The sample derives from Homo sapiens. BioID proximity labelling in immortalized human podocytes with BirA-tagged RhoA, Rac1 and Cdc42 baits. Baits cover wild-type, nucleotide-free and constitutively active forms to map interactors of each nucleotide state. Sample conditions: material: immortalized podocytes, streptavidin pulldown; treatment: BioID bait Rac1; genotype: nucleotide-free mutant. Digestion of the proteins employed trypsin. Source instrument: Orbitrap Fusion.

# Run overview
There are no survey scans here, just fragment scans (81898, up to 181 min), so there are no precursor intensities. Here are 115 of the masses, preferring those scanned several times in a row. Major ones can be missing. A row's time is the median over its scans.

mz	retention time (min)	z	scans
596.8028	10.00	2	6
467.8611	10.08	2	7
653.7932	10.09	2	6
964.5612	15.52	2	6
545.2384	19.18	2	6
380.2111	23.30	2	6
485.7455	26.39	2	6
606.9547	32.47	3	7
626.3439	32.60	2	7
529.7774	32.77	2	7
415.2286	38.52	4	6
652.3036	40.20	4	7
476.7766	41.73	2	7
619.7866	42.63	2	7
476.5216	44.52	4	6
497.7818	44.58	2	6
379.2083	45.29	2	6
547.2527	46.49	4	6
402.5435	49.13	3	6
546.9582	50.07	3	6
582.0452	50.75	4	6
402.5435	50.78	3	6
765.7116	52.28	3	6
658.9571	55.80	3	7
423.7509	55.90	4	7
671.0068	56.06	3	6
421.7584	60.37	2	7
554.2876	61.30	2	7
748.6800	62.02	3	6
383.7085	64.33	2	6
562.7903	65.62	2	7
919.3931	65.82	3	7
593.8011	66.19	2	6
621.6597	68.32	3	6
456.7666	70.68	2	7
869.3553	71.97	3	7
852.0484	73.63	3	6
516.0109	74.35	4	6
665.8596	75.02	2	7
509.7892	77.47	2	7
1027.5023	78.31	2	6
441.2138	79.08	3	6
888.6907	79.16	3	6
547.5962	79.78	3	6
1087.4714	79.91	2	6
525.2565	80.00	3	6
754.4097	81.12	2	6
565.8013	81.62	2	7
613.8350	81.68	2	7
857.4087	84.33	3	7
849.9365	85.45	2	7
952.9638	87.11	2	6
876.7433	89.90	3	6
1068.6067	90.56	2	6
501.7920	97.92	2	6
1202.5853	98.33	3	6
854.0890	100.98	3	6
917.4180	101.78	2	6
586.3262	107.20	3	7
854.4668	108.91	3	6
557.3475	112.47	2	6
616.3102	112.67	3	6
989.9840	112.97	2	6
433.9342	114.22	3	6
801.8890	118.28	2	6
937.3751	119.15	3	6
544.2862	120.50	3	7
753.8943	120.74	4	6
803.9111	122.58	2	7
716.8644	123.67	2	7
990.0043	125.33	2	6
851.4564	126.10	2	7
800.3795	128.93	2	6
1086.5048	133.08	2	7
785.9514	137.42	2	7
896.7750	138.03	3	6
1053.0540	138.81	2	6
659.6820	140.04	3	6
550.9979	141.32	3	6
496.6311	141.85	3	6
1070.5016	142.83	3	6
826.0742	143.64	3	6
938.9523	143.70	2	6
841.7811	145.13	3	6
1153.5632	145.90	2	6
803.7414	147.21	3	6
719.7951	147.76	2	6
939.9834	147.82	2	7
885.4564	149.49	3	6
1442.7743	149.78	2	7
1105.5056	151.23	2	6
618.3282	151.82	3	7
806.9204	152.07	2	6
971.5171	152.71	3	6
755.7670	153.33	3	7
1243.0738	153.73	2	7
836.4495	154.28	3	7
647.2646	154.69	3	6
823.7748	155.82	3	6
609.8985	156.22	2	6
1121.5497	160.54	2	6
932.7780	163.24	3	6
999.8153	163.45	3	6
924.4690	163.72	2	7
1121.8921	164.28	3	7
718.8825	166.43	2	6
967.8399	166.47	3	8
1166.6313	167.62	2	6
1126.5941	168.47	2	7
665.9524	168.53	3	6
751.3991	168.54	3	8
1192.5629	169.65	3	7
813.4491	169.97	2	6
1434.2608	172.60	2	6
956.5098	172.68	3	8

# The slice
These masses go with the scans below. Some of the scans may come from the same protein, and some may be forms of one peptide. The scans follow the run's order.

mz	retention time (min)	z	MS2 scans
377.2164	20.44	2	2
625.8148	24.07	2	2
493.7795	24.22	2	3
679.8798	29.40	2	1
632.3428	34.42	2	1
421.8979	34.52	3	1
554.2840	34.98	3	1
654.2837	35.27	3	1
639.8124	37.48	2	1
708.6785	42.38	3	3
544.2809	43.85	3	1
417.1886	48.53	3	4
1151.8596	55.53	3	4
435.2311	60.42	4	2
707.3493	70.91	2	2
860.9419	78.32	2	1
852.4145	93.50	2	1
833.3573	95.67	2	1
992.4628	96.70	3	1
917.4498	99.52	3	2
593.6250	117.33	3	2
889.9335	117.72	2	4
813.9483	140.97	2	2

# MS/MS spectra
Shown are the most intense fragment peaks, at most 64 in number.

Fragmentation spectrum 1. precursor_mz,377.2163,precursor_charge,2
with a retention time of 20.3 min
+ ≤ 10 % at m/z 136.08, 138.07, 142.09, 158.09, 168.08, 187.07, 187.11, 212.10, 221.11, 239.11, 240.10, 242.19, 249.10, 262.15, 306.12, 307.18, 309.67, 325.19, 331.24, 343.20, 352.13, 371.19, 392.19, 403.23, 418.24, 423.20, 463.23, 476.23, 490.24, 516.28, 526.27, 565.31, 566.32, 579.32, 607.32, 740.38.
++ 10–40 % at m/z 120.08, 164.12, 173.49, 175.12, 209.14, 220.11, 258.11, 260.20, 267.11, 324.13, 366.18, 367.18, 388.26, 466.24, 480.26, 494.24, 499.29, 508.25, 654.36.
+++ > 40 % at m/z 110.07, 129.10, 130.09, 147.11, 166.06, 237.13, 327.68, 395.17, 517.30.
Possible peptides: {"VHEGALK": "99%"}
Protein: Band 4.1-like protein 2 (EPB41L2, O43491)
Peak identities:
  110.07 imm H
  129.10 y1-H2O
  130.09 y1-NH3
  147.11 y1
  187.07 internal EG
  209.14 a2
  212.10 b4++
  237.13 b2
  239.11 internal HE-CO
  240.10 internal EGA-H2O
  242.19 y2-H2O
  249.10 internal HE-H2O
  258.11 internal EGA
  260.20 y2
  267.11 internal HE
  306.12 internal HEG-H2O
  324.13 internal HEG
  327.68 y6++
  331.24 y3
  366.18 b3
  371.19 internal EGAL
  388.26 y4
  395.17 internal HEGA
  423.20 b4
  466.24 a5
  476.23 b5-H2O
  494.24 b5
  499.29 y5-H2O
  517.30 y5
  579.32 a6
  607.32 b6
  654.36 y6

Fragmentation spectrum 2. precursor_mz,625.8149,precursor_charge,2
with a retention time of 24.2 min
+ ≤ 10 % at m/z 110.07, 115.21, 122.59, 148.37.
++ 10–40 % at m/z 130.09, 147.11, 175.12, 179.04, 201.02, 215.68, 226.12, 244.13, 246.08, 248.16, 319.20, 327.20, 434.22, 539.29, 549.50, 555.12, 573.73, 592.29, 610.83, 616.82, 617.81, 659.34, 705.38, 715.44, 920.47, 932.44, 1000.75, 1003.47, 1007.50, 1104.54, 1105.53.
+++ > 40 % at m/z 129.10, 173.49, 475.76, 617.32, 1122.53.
Possible peptides: {"KDSSQLGTDATK": "99%"}
Protein: Band 4.1-like protein 2 (EPB41L2, O43491)
Peak identities:
  129.10 y1-H2O
  130.09 y1-NH3
  147.11 y1
  226.12 b2-H2O
  244.13 b2
  248.16 y2
  319.20 y3
  592.29 y6
  659.34 b6
  705.38 y7
  920.47 y9
  1003.47 b10
  1007.50 y10
  1122.53 y11

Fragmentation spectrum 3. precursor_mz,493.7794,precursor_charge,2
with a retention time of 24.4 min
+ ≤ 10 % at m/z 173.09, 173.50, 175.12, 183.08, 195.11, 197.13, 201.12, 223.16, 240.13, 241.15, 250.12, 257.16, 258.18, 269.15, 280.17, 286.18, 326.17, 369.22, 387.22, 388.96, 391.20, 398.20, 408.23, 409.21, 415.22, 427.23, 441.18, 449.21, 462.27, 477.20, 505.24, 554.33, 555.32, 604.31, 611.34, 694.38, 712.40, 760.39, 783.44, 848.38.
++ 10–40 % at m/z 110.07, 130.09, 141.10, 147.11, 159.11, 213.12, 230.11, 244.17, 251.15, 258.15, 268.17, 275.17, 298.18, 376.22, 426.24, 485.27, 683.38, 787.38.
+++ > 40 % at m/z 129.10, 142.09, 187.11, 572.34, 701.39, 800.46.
Possible peptides: {"K(cm)VEPVTQK": "75%"}
Protein: Band 4.1-like protein 2 (EPB41L2, O43491), if the peptide is right
Peak identities:
  129.10 y1-H2O
  130.09 y1-NH3
  147.11 y1
  159.11 a1
  197.13 internal PV
  201.12 internal VT
  230.11 internal TQ
  257.16 y2-H2O
  258.15 y2-NH3
  258.18 a2
  268.17 b2-H2O
  269.15 b2-NH3
  275.17 y2
  280.17 internal PVT-H2O
  286.18 b2
  298.18 internal PVT
  326.17 internal VEP
  376.22 y3
  387.22 a3
  398.20 b3-NH3
  415.22 b3
  426.24 internal PVTQ
  485.27 parent-NH3++
  554.33 y5-H2O
  555.32 y5-NH3
  572.34 y5
  611.34 b5
  683.38 y6-H2O
  694.38 b6-H2O
  701.39 y6
  712.40 b6
  783.44 y7-NH3
  800.46 y7

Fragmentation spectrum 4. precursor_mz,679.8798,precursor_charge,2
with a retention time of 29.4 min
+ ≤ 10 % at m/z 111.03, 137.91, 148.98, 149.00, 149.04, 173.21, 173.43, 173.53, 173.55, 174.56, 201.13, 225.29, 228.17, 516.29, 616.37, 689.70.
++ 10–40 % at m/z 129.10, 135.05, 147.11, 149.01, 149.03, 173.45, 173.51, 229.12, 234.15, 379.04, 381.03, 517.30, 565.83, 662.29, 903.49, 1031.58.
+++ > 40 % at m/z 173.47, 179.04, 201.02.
Possible peptides: {"VEVKEEKPSVSK": "99%"}
Protein: Band 4.1-like protein 2 (EPB41L2, O43491)
Peak identities:
  129.10 y1-H2O
  147.11 y1
  201.13 a2
  229.12 b2
  234.15 y2
  516.29 y9++
  517.30 y5
  565.83 y10++
  903.49 y8
  1031.58 y9

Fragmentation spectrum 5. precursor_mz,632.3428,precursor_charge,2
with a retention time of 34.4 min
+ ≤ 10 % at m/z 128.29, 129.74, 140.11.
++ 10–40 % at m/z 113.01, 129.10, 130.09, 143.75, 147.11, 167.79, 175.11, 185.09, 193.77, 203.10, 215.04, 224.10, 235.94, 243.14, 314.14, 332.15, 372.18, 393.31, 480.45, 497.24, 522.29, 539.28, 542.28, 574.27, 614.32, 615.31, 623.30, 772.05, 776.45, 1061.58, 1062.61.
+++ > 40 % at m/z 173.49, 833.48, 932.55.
Possible peptides: {"TTEVGSVSEVKK": "90%"}
Protein: Band 4.1-like protein 2 (EPB41L2, O43491)
Peak identities:
  129.10 y1-H2O
  130.09 y1-NH3
  147.11 y1
  175.11 a2
  185.09 b2-H2O
  203.10 b2
  314.14 b3-H2O
  332.15 b3
  522.29 y10-H2O++
  776.45 y7
  833.48 y8
  932.55 y9
  1061.58 y10

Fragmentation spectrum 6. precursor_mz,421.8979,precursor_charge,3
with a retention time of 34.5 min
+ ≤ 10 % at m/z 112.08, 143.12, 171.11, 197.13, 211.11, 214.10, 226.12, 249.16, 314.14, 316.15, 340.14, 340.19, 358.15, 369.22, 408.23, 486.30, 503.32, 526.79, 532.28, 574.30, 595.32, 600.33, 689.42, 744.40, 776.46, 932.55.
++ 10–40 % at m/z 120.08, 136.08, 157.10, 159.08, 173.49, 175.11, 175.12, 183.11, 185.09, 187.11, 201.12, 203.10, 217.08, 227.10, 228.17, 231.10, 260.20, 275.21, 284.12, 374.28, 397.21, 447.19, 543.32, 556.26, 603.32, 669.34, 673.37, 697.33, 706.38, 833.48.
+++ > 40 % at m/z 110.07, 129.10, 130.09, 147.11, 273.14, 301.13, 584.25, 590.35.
Same neutral mass as scan 5, in a different charge state and at about the same time. Recurring here: scan 5's b2, y1, y7, y8 and y9.
Possible peptides: {"TTEVGSVSEVKK": "99%"}
Protein: Band 4.1-like protein 2 (EPB41L2, O43491)
Peak identities:
  129.10 y1-H2O
  130.09 y1-NH3
  147.11 y1
  175.11 a2
  185.09 b2-H2O
  203.10 b2
  275.21 y2
  314.14 b3-H2O
  316.15 internal VSE
  374.28 y3
  408.23 y8-H2O++
  486.30 y4-NH3
  503.32 y4
  590.35 y5
  689.42 y6
  776.46 y7
  833.48 y8
  932.55 y9
Likely co-fragmented peptide: HYGPEIK, 2+, precursor 422.22. Ions: y2 260.20, b2 301.13, b3 358.15, y5 543.32, b5 584.25, b6 697.33, y6 706.38

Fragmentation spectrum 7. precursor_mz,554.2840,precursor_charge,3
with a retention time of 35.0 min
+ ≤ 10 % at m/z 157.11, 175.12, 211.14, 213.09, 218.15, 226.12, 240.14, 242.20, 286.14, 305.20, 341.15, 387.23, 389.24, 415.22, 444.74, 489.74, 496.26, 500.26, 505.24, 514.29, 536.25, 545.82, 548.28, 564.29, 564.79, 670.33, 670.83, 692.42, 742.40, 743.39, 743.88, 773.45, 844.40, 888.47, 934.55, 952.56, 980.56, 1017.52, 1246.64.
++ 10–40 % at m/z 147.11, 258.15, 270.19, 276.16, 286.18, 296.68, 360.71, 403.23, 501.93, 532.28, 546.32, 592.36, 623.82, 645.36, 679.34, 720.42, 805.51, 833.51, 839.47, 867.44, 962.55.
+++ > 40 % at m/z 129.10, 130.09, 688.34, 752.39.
Possible peptides: {"VK(cm)ETQEDKLEGGAAK": "60%"}
Protein: Band 4.1-like protein 2 (EPB41L2, O43491), if the peptide is right
Peak identities:
  129.10 y1-H2O
  130.09 y1-NH3
  147.11 y1
  218.15 y2
  286.18 b2
  387.23 y8++
  403.23 y5
  415.22 b3
  444.74 y9++
  500.26 y10-H2O++
  532.28 y6
  548.28 parent-H2O+++
  564.29 y11-H2O++
  564.79 y11-NH3++
  623.82 y12++
  645.36 y7
  679.34 y13-H2O++
  688.34 y13++
  773.45 y8
  1017.52 y10
  1246.64 y12

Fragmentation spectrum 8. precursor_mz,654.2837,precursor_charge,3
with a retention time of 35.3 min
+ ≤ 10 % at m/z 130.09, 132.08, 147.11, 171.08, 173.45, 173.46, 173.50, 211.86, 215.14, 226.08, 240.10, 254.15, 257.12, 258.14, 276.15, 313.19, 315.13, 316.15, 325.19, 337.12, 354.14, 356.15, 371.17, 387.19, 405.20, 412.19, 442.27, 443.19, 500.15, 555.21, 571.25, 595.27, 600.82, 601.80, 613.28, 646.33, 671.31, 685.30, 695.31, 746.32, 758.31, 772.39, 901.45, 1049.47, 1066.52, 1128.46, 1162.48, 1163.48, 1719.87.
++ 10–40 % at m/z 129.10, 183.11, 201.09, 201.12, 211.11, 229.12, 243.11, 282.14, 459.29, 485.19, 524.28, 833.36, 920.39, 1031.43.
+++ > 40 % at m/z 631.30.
Possible peptides: {"EVAENQQNQSSDPEEEK": "99%"}
Protein: Band 4.1-like protein 2 (EPB41L2, O43491)
Peak identities:
  129.10 y1-H2O
  130.09 y1-NH3
  147.11 y1
  201.09 internal AE
  201.12 a2
  211.11 b2-H2O
  229.12 b2
  243.11 internal NQ
  257.12 internal QQ
  258.14 y2-H2O
  276.15 y2
  282.14 b3-H2O
  315.13 internal AEN
  316.15 y5++
  356.15 internal PEE
  371.17 internal NQQ
  387.19 y3-H2O
  405.20 y3
  613.28 y5-H2O
  631.30 y5
  671.31 b6
  746.32 y6
  758.31 y13-NH3++
  833.36 y7
  920.39 y8
  1031.43 y9-NH3
  1162.48 y10
  1163.48 y10 iso1

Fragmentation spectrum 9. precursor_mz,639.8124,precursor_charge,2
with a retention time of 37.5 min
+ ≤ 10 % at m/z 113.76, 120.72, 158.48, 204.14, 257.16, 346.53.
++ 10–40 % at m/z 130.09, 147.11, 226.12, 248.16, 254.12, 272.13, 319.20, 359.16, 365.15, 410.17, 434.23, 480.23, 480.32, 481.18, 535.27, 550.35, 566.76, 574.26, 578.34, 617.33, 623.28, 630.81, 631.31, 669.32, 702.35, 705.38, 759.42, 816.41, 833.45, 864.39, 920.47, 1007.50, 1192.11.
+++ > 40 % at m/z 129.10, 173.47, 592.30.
Relative to scan 2, this peptide measures about 28.00 Da heavier. The peaks in common include that scan's y1, y2, y3, y6, y7, y9 and y10. Shifted by that mass: scan 2's b2 to 272.13.
Possible peptides: {"(fo)-KDSSQLGTDATK": "85%"}
Protein: Band 4.1-like protein 2 (EPB41L2, O43491)
Peak identities:
  129.10 a1
  130.09 y1-NH3
  147.11 y1
  248.16 y2
  254.12 b2-H2O
  272.13 b2
  319.20 y3
  359.16 b3
  434.23 y4
  535.27 y5
  566.76 b11++
  592.30 y6
  630.81 parent-H2O++
  631.31 parent-H2O++ iso1
  669.32 b6-H2O
  705.38 y7
  816.41 y8-NH3
  920.47 y9
  1007.50 y10

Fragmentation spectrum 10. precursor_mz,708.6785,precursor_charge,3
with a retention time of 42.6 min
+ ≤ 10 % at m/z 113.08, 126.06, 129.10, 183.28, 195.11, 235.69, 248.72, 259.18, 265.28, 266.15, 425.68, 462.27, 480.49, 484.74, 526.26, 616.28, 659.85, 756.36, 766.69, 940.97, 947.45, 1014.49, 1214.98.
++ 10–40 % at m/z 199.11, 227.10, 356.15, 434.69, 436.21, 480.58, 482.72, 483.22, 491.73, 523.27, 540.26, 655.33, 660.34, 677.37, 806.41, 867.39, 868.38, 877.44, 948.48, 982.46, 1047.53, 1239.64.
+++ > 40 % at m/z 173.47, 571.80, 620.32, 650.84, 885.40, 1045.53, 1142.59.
Possible peptides: {"PEEEKGSQPPPAAESQSSLR": "99%"}
Protein: Band 4.1-like protein 2 (EPB41L2, O43491)
Peak identities:
  195.11 internal PP
  199.11 a2
  227.10 b2
  356.15 b3
  434.69 b8-NH3++
  462.27 y4
  482.72 b9-H2O++
  483.22 b9-NH3++
  491.73 b9++
  523.27 y10++
  540.26 b10++
  571.80 y11++
  620.32 y12++
  677.37 y6
  806.41 y7
  867.39 b8-H2O
  868.38 b8-NH3
  877.44 y8
  885.40 b8
  940.97 y18-NH3++
  948.48 y9
  982.46 b9
  1045.53 y10
  1142.59 y11
  1239.64 y12

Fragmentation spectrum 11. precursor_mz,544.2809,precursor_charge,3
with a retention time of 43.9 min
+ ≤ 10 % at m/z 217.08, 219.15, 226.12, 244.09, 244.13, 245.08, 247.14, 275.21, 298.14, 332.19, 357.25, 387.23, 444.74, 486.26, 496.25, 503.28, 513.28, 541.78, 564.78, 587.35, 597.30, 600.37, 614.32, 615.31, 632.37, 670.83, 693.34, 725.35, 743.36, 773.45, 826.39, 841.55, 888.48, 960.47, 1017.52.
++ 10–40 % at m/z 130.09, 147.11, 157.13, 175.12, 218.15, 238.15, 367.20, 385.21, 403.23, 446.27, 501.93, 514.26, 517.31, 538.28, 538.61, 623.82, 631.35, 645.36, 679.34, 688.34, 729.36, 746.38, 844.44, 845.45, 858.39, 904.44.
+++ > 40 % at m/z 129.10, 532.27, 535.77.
Possible peptides: {"(fo)-VKETQEDKLEGGAAK": "85%"}
Protein: Band 4.1-like protein 2 (EPB41L2, O43491)
Peak identities:
  129.10 y1-H2O
  130.09 y1-NH3
  147.11 y1
  217.08 internal ED-CO
  218.15 y2
  238.15 b2-H2O
  244.09 internal EGG
  244.13 internal DK
  245.08 internal ED
  367.20 b3-H2O
  385.21 b3
  387.23 y8++
  403.23 y5
  444.74 y9++
  486.26 b4
  501.93 y14+++
  514.26 y6-H2O
  532.27 y6
  538.28 parent-H2O+++
  538.61 parent-H2O+++ iso1
  541.78 b9-NH3++
  564.78 y11-NH3++
  623.82 y12++
  645.36 y7
  679.34 y13-H2O++
  688.34 y13++
  725.35 b6-H2O
  743.36 b6
  773.45 y8
  858.39 b7
  888.48 y9
  1017.52 y10

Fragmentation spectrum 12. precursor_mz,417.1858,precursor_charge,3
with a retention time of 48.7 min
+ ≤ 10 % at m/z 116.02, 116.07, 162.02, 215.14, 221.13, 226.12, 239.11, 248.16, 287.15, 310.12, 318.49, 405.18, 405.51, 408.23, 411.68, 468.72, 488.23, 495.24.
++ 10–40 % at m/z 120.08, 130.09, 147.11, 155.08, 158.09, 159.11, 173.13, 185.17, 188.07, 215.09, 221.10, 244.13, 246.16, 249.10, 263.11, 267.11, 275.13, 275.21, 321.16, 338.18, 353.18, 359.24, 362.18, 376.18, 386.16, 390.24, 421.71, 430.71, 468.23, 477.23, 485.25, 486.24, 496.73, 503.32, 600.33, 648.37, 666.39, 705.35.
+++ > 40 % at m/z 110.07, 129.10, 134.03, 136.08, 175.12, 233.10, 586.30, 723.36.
Possible peptides: {"C(cm)VEHHTFYR": "99%"}
Protein: Band 4.1-like protein 2 (EPB41L2, O43491)
Peak identities:
  110.07 imm H
  120.08 imm F
  134.03 a1
  136.08 imm Y
  158.09 y1-NH3
  175.12 y1
  221.10 internal HT-H2O
  233.10 a2
  239.11 internal HT
  249.10 internal EH-H2O
  267.11 internal EH
  275.13 internal HH
  321.16 y2-NH3
  338.18 y2
  353.18 y5-H2O++
  362.18 y5++
  421.71 y6-H2O++
  430.71 y6++
  468.23 y3-NH3
  485.25 y3
  495.24 y7++
  586.30 y4
  705.35 y5-H2O
  723.36 y5

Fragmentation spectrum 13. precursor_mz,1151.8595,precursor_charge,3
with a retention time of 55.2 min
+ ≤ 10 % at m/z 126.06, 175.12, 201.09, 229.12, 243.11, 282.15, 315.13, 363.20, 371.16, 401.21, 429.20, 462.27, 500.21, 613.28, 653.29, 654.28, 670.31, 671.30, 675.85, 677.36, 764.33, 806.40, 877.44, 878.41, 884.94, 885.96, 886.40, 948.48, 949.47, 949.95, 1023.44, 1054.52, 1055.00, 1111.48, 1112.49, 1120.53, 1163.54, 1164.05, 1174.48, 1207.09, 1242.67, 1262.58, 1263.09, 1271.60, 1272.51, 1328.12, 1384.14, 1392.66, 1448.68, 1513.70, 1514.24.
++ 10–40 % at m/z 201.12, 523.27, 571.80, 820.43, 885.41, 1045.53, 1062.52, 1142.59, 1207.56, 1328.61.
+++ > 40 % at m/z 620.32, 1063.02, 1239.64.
Relative to scan 10, this peptide measures about 1329.54 Da heavier. Recurring here: that scan's y8, y9, y10, y10++, y11, y11++, y12 and y12++.
Possible peptides: {"EVAENQQNQSSDPEEEKGSQPPPAAESQSSLR": "99%"}
Protein: Band 4.1-like protein 2 (EPB41L2, O43491)
Peak identities:
  175.12 y1
  201.09 internal AE
  201.12 a2
  229.12 b2
  243.11 internal NQ
  282.15 b3-H2O
  315.13 internal AEN
  363.20 internal PPPA
  429.20 b4
  462.27 y4
  500.21 internal ENQQ
  523.27 y10++
  571.80 y11++
  613.28 internal PEEEK
  620.32 y12++
  653.29 b6-H2O
  654.28 b6-NH3
  670.31 internal PEEEKG
  671.30 b6
  677.36 y6
  806.40 y7
  820.43 y16++
  877.44 y8
  884.94 y17++
  948.48 y9
  949.47 y18++
  1023.44 b9-H2O
  1045.53 y10
  1062.52 y20++
  1063.02 y20++ iso1
  1111.48 b10-NH3
  1112.49 b10-NH3 iso1
  1142.59 y11
  1163.54 y22++
  1164.05 y22++ iso1
  1239.64 y12
  1262.58 y24-NH3++
  1328.12 y25++
  1328.61 y25++ iso1

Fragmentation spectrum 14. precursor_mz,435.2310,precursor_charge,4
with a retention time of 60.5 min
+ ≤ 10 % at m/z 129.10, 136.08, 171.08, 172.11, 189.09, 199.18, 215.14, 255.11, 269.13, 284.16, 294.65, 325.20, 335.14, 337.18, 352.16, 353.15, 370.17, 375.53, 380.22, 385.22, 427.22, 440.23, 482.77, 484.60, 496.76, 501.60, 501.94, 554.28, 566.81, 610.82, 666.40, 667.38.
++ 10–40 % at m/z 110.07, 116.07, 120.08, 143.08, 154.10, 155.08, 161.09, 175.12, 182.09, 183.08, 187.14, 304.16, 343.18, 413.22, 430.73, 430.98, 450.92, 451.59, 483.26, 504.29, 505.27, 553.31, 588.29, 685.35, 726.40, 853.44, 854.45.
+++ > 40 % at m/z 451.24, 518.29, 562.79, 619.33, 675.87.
Possible peptides: {"QASTLIDRPAPHFER": "99%"}
Protein: Band 4.1-like protein 2 (EPB41L2, O43491)
Peak identities:
  110.07 imm H
  120.08 imm F
  161.09 internal ST-CO
  171.08 internal ST-H2O
  172.11 a2
  175.12 y1
  182.09 b2-H2O
  183.08 b2-NH3
  187.14 internal TL-CO
  189.09 internal ST
  215.14 internal TL
  269.13 b3-H2O
  294.65 y4++
  304.16 y2
  325.20 internal RPA
  337.18 y8+++
  343.18 y5++
  370.17 b4-H2O
  375.53 y9+++
  385.22 internal IDR
  413.22 y10+++
  427.22 y7++
  430.73 parent-H2O++++
  430.98 parent-NH3++++
  440.23 internal DRPA
  450.92 y11+++
  451.24 y3
  482.77 b9-H2O++
  483.26 b5-H2O
  484.60 y12+++
  496.76 y8-NH3++
  505.27 y8++
  518.29 b10-H2O++
  562.79 y9++
  566.81 b11-H2O++
  588.29 y4
  610.82 y10-NH3++
  619.33 y10++
  675.87 y11++
  685.35 y5
  726.40 y12++
  853.44 y7

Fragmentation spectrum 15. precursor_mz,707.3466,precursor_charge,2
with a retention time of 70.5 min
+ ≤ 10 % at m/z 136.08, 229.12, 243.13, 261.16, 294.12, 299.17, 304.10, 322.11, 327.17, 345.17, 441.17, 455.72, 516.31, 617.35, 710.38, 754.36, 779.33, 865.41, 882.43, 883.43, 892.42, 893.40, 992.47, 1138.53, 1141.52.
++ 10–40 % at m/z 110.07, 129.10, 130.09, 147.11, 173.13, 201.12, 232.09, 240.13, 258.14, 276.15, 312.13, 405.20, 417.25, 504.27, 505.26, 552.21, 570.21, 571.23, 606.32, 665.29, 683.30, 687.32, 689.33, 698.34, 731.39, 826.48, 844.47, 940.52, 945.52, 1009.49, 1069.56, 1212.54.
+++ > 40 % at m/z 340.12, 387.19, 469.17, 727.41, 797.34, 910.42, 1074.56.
Possible peptides: {"(fo)-SSHETLNIVEEK": "55%", "S(fo)SHETLNIVEEK": "15%", "SS(fo)HETLNIVEEK": "15%"}
The peaks do not settle the modification site.
Protein: Band 4.1-like protein 2 (EPB41L2, O43491)
Peak identities (best match):
  110.07 imm H
  129.10 y1-H2O
  130.09 y1-NH3
  147.11 y1
  201.12 internal VE-CO
  229.12 internal VE
  258.14 y2-H2O
  276.15 y2
  312.13 a3
  322.11 b3-H2O
  340.12 b3
  387.19 y3-H2O
  405.20 y3
  441.17 a4
  455.72 b8++
  469.17 b4
  504.27 y4
  552.21 b5-H2O
  570.21 b5
  606.32 y10++
  617.35 y5
  665.29 b6-H2O
  683.30 b6
  698.34 parent-H2O++
  731.39 y6
  779.33 b7-H2O
  797.34 b7
  844.47 y7
  882.43 a8
  892.42 b8-H2O
  893.40 b8-NH3
  910.42 b8
  945.52 y8
  992.47 b9-NH3
  1009.49 b9
  1074.56 y9
  1138.53 b10

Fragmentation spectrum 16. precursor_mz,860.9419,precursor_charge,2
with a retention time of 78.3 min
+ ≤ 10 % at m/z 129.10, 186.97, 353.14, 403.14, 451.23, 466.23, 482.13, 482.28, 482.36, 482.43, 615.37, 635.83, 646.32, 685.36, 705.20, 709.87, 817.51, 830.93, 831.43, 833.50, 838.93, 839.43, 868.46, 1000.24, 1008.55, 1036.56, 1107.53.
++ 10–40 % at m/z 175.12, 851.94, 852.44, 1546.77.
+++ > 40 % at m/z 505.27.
Relative to scan 14, the neutral mass is about 17.03 Da lighter. Recurring here: that scan's y1, y3, y5 and y8++.
Possible peptides: {"(pyro)-QASTLIDRPAPHFER": "90%"}
Protein: Band 4.1-like protein 2 (EPB41L2, O43491)
Peak identities:
  175.12 y1
  353.14 b4-H2O
  451.23 y3
  466.23 b5-H2O
  482.28 internal IDRP
  505.27 y8++
  635.83 b12++
  685.36 y5
  851.94 parent-H2O++
  852.44 parent-NH3++
  868.46 b8
  1008.55 a10
  1036.56 b10
  1107.53 y9-NH3
  1546.77 b14

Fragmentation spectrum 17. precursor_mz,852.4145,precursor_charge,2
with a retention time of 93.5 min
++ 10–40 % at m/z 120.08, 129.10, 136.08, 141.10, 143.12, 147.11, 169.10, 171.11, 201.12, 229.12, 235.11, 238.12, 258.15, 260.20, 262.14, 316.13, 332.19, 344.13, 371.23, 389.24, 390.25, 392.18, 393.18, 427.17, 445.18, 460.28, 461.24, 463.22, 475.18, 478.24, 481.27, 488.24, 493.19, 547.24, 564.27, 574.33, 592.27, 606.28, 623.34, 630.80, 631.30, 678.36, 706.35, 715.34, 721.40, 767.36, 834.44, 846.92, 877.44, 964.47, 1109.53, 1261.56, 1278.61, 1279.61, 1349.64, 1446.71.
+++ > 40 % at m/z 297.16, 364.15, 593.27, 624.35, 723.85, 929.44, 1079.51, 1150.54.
Possible peptides: {"GLSPAQADS(fo)QFLENAK": "80%"}
Protein: Band 4.1-like protein 2 (EPB41L2, O43491), if the peptide is right
Peak identities:
  120.08 imm F
  129.10 y1-H2O
  143.12 a2
  147.11 y1
  171.11 b2
  201.12 y2-NH3
  258.15 b3
  297.16 internal PAQ
  332.19 y3
  461.24 y4
  574.33 y5
  630.80 y11-H2O++
  631.30 y11-NH3++
  715.34 y13-NH3++
  721.40 y6
  723.85 y13++
  767.36 y14++
  964.47 y8
  1079.51 y9
  1150.54 y10
  1261.56 y11-NH3
  1278.61 y11
  1279.61 y11 iso1
  1349.64 y12
  1446.71 y13

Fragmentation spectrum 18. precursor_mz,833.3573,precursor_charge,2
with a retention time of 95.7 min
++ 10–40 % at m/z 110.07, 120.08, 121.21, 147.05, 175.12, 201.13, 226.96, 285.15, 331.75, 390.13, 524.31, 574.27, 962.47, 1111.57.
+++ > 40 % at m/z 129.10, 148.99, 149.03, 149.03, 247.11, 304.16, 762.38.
Possible peptides: {"C(cm)LDANEAEPVFDER": "90%"}
Protein: Anion exchange protein 2 (SLC4A2, P04920)
Peak identities:
  120.08 imm F
  175.12 y1
  247.11 a2
  304.16 y2
  390.13 b3
  762.38 y6
  962.47 y8

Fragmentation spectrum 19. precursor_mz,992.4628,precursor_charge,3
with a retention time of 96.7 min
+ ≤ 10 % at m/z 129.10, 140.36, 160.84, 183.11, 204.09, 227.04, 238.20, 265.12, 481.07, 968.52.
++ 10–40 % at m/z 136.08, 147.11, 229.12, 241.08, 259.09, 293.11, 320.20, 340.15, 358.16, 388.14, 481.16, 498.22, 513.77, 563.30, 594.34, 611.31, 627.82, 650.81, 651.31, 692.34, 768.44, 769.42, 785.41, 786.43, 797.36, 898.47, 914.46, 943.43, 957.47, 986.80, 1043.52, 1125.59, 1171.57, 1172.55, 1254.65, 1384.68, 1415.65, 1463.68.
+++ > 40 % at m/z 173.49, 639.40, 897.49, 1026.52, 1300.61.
Possible peptides: {"(fo)-VTEGTIREEQEYEEEVEEEPRPAAK": "90%"}
Protein: Band 4.1-like protein 2 (EPB41L2, O43491)
Peak identities:
  129.10 y1-H2O
  136.08 imm Y
  147.11 y1
  229.12 b2
  241.08 internal EE-H2O
  259.09 internal EE
  265.12 internal EY-CO
  293.11 internal EY
  320.20 y6++
  340.15 b3-H2O
  358.16 b3
  388.14 internal EEE
  498.22 b5-H2O
  513.77 y9++
  563.30 y10++
  611.31 b6-H2O
  627.82 y11++
  639.40 y6
  650.81 b11++
  651.31 b11++ iso1
  692.34 y12++
  768.44 y7
  785.41 b7
  897.49 y8
  914.46 b8
  986.80 parent-NH3+++
  1026.52 y9
  1043.52 b9
  1125.59 y10
  1171.57 b10
  1254.65 y11
  1300.61 b11
  1415.65 y24-H2O++
  1463.68 b12

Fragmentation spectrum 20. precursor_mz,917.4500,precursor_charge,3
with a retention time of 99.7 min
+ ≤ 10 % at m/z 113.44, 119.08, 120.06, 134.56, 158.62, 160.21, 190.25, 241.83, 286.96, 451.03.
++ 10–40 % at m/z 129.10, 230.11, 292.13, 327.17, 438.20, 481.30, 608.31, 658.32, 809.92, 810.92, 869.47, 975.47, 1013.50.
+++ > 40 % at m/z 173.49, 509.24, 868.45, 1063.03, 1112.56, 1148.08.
Possible peptides: {"EPTQAVVEEQVLDK(cm)EEPLPEEQR": "35%"}
Protein: Band 4.1-like protein 2 (EPB41L2, O43491), if the peptide is right
Peak identities:
  230.11 internal TQ
  327.17 internal PTQ
  438.20 b4-H2O
  509.24 b5-H2O
  608.31 b6-H2O
  658.32 y5
  868.45 y7
  1013.50 y16++
  1063.03 y17++
  1112.56 y18++
  1148.08 y19++

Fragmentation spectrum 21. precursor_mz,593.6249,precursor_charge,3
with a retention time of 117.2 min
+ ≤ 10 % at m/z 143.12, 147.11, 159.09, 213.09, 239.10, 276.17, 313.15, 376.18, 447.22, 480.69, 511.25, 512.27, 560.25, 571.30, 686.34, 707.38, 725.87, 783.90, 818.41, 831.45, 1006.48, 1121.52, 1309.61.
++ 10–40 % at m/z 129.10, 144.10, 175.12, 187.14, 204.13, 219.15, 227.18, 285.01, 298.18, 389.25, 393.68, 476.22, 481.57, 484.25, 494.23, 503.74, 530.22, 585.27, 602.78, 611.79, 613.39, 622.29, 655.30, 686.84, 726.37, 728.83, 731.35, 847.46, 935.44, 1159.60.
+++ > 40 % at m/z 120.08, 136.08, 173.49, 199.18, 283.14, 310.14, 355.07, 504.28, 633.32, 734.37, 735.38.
Possible peptides: {"FYPPDPSQLTEDITR": "99%"}
Protein: Band 4.1-like protein 2 (EPB41L2, O43491)
Peak identities:
  120.08 imm F
  136.08 imm Y
  175.12 y1
  276.17 y2
  283.14 a2
  310.14 internal PPD
  313.15 internal PSQ
  389.25 y3
  494.23 internal PPDPS
  504.28 y4
  571.30 y10-H2O++
  633.32 y5
  686.34 y12++
  686.84 y12++ iso1
  725.87 y13-H2O++
  734.37 y6
  847.46 y7
  1159.60 y10

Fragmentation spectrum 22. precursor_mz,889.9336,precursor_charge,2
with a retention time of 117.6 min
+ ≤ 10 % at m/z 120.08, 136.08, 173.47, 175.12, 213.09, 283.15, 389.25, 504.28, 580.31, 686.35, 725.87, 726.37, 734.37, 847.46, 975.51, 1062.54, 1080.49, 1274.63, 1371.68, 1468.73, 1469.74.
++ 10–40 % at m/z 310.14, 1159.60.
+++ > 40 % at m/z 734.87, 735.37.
The same neutral mass as scan 21, in a different charge state and at about the same time. The peaks in common include that scan's y1, y3, y4, y6, y7, y10 and y12++.
Possible peptides: {"FYPPDPSQLTEDITR": "99%"}
Protein: Band 4.1-like protein 2 (EPB41L2, O43491)
Peak identities:
  120.08 imm F
  136.08 imm Y
  175.12 y1
  213.09 internal PD
  283.15 a2
  310.14 internal PPD
  389.25 y3
  504.28 y4
  580.31 y10++
  686.35 y12++
  725.87 y13-H2O++
  726.37 y13-NH3++
  734.37 y6
  734.87 y13++
  735.37 y13++ iso1
  847.46 y7
  975.51 y8
  1062.54 y9
  1159.60 y10
  1274.63 y11
  1371.68 y12
  1468.73 y13
  1469.74 y13 iso1

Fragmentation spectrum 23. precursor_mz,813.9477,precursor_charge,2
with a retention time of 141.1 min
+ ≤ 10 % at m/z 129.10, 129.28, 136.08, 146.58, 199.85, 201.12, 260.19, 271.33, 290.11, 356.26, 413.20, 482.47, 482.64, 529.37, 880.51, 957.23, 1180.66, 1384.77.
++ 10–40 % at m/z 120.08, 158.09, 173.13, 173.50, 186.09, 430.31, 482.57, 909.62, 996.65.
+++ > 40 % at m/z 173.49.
Possible peptides: {"NAGNC(cm)LSPAVIVGLLK": "90%"}
Protein: D-3-phosphoglycerate dehydrogenase (PHGDH, O43175)
Peak identities:
  129.10 y1-H2O
  158.09 a2
  186.09 b2
  260.19 y2
  356.26 y3-NH3
  430.31 y4
  529.37 y5
  909.62 y9
  996.65 y10
  1384.77 y13

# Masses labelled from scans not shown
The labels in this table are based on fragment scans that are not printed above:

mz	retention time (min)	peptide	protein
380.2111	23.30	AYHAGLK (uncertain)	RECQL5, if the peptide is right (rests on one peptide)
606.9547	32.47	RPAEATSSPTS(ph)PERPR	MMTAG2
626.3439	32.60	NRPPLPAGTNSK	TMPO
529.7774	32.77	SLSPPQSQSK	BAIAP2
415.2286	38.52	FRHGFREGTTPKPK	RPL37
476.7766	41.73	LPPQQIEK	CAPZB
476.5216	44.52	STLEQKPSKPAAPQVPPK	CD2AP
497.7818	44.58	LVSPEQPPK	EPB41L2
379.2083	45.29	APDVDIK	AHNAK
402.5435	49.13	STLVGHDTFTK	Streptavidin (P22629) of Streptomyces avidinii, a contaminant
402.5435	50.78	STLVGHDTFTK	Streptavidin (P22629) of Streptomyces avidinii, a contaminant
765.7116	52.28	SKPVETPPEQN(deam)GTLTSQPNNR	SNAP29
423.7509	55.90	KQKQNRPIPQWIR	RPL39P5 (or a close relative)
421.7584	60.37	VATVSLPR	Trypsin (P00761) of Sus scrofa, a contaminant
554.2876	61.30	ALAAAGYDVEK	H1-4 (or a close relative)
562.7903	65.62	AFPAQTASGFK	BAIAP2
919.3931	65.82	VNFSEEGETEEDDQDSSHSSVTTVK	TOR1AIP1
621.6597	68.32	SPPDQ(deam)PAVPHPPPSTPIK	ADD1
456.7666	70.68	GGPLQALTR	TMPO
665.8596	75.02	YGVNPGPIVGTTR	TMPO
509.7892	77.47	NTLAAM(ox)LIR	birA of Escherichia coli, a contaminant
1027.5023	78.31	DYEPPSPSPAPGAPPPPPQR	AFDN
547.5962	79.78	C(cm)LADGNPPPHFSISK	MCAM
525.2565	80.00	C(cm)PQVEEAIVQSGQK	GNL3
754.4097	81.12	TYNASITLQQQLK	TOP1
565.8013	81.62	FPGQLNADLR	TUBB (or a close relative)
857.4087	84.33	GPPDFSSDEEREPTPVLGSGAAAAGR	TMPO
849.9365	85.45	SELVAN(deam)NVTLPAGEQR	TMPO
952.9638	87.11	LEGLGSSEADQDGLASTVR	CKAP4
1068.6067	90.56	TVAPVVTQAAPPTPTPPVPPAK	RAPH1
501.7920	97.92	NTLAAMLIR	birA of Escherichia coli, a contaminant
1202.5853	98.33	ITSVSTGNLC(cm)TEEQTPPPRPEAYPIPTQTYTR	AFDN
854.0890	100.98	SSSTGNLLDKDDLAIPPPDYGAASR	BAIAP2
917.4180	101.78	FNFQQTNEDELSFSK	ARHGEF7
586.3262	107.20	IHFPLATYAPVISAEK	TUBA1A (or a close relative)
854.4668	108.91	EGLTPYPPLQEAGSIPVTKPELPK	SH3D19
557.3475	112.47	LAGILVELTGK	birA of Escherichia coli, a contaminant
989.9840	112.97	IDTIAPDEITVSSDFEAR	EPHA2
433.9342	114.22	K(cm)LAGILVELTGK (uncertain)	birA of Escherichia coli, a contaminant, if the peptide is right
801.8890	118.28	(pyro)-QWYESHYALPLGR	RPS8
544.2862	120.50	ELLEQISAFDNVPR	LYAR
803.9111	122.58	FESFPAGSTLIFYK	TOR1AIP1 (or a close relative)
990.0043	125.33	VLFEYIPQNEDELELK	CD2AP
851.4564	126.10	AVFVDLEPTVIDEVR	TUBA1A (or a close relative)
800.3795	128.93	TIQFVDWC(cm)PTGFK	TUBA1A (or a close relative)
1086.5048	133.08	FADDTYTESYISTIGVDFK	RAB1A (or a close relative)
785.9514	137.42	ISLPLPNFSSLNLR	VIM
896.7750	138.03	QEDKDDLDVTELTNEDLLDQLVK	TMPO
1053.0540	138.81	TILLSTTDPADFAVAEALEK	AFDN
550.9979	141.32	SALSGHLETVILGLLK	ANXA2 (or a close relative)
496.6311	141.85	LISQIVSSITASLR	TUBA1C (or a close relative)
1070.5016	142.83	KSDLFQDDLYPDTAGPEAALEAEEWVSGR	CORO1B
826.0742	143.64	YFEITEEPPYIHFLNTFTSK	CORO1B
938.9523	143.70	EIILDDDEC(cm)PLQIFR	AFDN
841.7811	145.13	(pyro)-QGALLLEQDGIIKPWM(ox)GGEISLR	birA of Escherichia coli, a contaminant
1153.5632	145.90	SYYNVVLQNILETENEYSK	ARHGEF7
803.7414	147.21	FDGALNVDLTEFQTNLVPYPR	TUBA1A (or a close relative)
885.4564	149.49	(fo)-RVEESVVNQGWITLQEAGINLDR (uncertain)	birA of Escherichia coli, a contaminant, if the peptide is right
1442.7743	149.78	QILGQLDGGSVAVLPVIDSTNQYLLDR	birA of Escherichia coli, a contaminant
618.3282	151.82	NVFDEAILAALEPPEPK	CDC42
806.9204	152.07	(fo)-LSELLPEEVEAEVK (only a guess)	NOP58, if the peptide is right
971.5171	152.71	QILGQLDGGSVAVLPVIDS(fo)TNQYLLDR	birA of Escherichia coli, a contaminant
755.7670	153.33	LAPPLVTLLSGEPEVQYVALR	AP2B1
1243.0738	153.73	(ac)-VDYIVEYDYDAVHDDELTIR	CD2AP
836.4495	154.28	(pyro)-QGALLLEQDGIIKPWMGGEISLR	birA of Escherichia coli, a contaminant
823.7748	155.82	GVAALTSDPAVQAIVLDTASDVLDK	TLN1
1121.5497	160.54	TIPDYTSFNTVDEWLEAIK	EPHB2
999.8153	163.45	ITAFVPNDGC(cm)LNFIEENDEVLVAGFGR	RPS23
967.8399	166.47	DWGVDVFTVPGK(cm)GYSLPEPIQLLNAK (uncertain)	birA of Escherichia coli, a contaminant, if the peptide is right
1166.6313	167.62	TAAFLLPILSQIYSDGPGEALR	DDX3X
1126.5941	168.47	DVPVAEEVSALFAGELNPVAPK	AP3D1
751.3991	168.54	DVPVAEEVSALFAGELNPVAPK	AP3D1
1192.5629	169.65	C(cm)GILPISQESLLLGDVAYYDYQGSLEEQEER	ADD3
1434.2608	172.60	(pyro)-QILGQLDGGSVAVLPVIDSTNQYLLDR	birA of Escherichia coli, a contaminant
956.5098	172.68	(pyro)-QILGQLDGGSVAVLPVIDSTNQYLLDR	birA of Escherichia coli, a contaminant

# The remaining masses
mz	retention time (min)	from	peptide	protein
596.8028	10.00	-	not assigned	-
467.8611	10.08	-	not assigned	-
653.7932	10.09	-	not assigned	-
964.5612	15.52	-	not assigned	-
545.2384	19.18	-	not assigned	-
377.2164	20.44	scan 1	VHEGALK	EPB41L2
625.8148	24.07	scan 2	KDSSQLGTDATK	EPB41L2
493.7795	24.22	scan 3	K(cm)VEPVTQK (uncertain)	EPB41L2, if the peptide is right
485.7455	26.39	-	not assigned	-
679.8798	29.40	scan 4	VEVKEEKPSVSK	EPB41L2
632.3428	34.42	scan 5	TTEVGSVSEVKK	EPB41L2
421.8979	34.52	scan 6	TTEVGSVSEVKK	EPB41L2
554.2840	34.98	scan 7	VK(cm)ETQEDKLEGGAAK (uncertain)	EPB41L2, if the peptide is right
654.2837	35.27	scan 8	EVAENQQNQSSDPEEEK	EPB41L2
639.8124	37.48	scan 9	(fo)-KDSSQLGTDATK	EPB41L2
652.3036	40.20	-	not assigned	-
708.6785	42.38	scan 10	PEEEKGSQPPPAAESQSSLR	EPB41L2
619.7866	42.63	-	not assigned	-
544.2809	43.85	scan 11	(fo)-VKETQEDKLEGGAAK	EPB41L2
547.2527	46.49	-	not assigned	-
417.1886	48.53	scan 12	C(cm)VEHHTFYR	EPB41L2
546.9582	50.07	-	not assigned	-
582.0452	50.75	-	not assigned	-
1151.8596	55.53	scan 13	EVAENQQNQSSDPEEEKGSQPPPAAESQSSLR	EPB41L2
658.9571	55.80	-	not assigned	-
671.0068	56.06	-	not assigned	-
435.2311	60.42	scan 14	QASTLIDRPAPHFER	EPB41L2
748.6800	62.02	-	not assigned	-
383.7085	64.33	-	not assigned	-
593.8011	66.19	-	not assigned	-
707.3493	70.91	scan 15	(fo)-SSHETLNIVEEK (site uncertain)	EPB41L2
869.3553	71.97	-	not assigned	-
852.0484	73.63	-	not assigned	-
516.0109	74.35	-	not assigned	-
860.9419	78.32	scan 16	(pyro)-QASTLIDRPAPHFER	EPB41L2
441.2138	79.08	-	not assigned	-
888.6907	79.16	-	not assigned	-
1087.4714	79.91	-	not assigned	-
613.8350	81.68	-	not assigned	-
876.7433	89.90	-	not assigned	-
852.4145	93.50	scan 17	GLSPAQADS(fo)QFLENAK (uncertain)	EPB41L2, if the peptide is right
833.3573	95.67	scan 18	C(cm)LDANEAEPVFDER	SLC4A2
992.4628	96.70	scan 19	(fo)-VTEGTIREEQEYEEEVEEEPRPAAK	EPB41L2
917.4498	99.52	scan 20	EPTQAVVEEQVLDK(cm)EEPLPEEQR (only a guess)	EPB41L2, if the peptide is right
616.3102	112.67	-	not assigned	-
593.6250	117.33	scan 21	FYPPDPSQLTEDITR	EPB41L2
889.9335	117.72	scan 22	FYPPDPSQLTEDITR	EPB41L2
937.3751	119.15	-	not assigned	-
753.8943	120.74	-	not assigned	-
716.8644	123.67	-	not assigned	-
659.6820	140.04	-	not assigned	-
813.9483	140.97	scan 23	NAGNC(cm)LSPAVIVGLLK	PHGDH
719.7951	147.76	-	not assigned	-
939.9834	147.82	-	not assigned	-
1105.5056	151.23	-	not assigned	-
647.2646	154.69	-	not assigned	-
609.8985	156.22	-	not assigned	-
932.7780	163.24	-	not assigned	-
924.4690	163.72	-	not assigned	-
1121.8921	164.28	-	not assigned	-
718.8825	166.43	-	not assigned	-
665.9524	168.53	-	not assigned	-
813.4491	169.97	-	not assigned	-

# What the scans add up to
- Scans 1, 2, 4, 5, 6, 8, 9, 10, 11, 12, 13, 14, 15, 16, 19, 21 and 22: 13 peptides of Band 4.1-like protein 2 (EPB41L2, O43491). These scans cover residues 2-24, 29-60, 141-152, 177-191, 296-310, 488-496, 527-541, 682-693, 762-786 and 829-835 of its 1005 residues. Scans 3, 7, 17 and 20 may belong here too.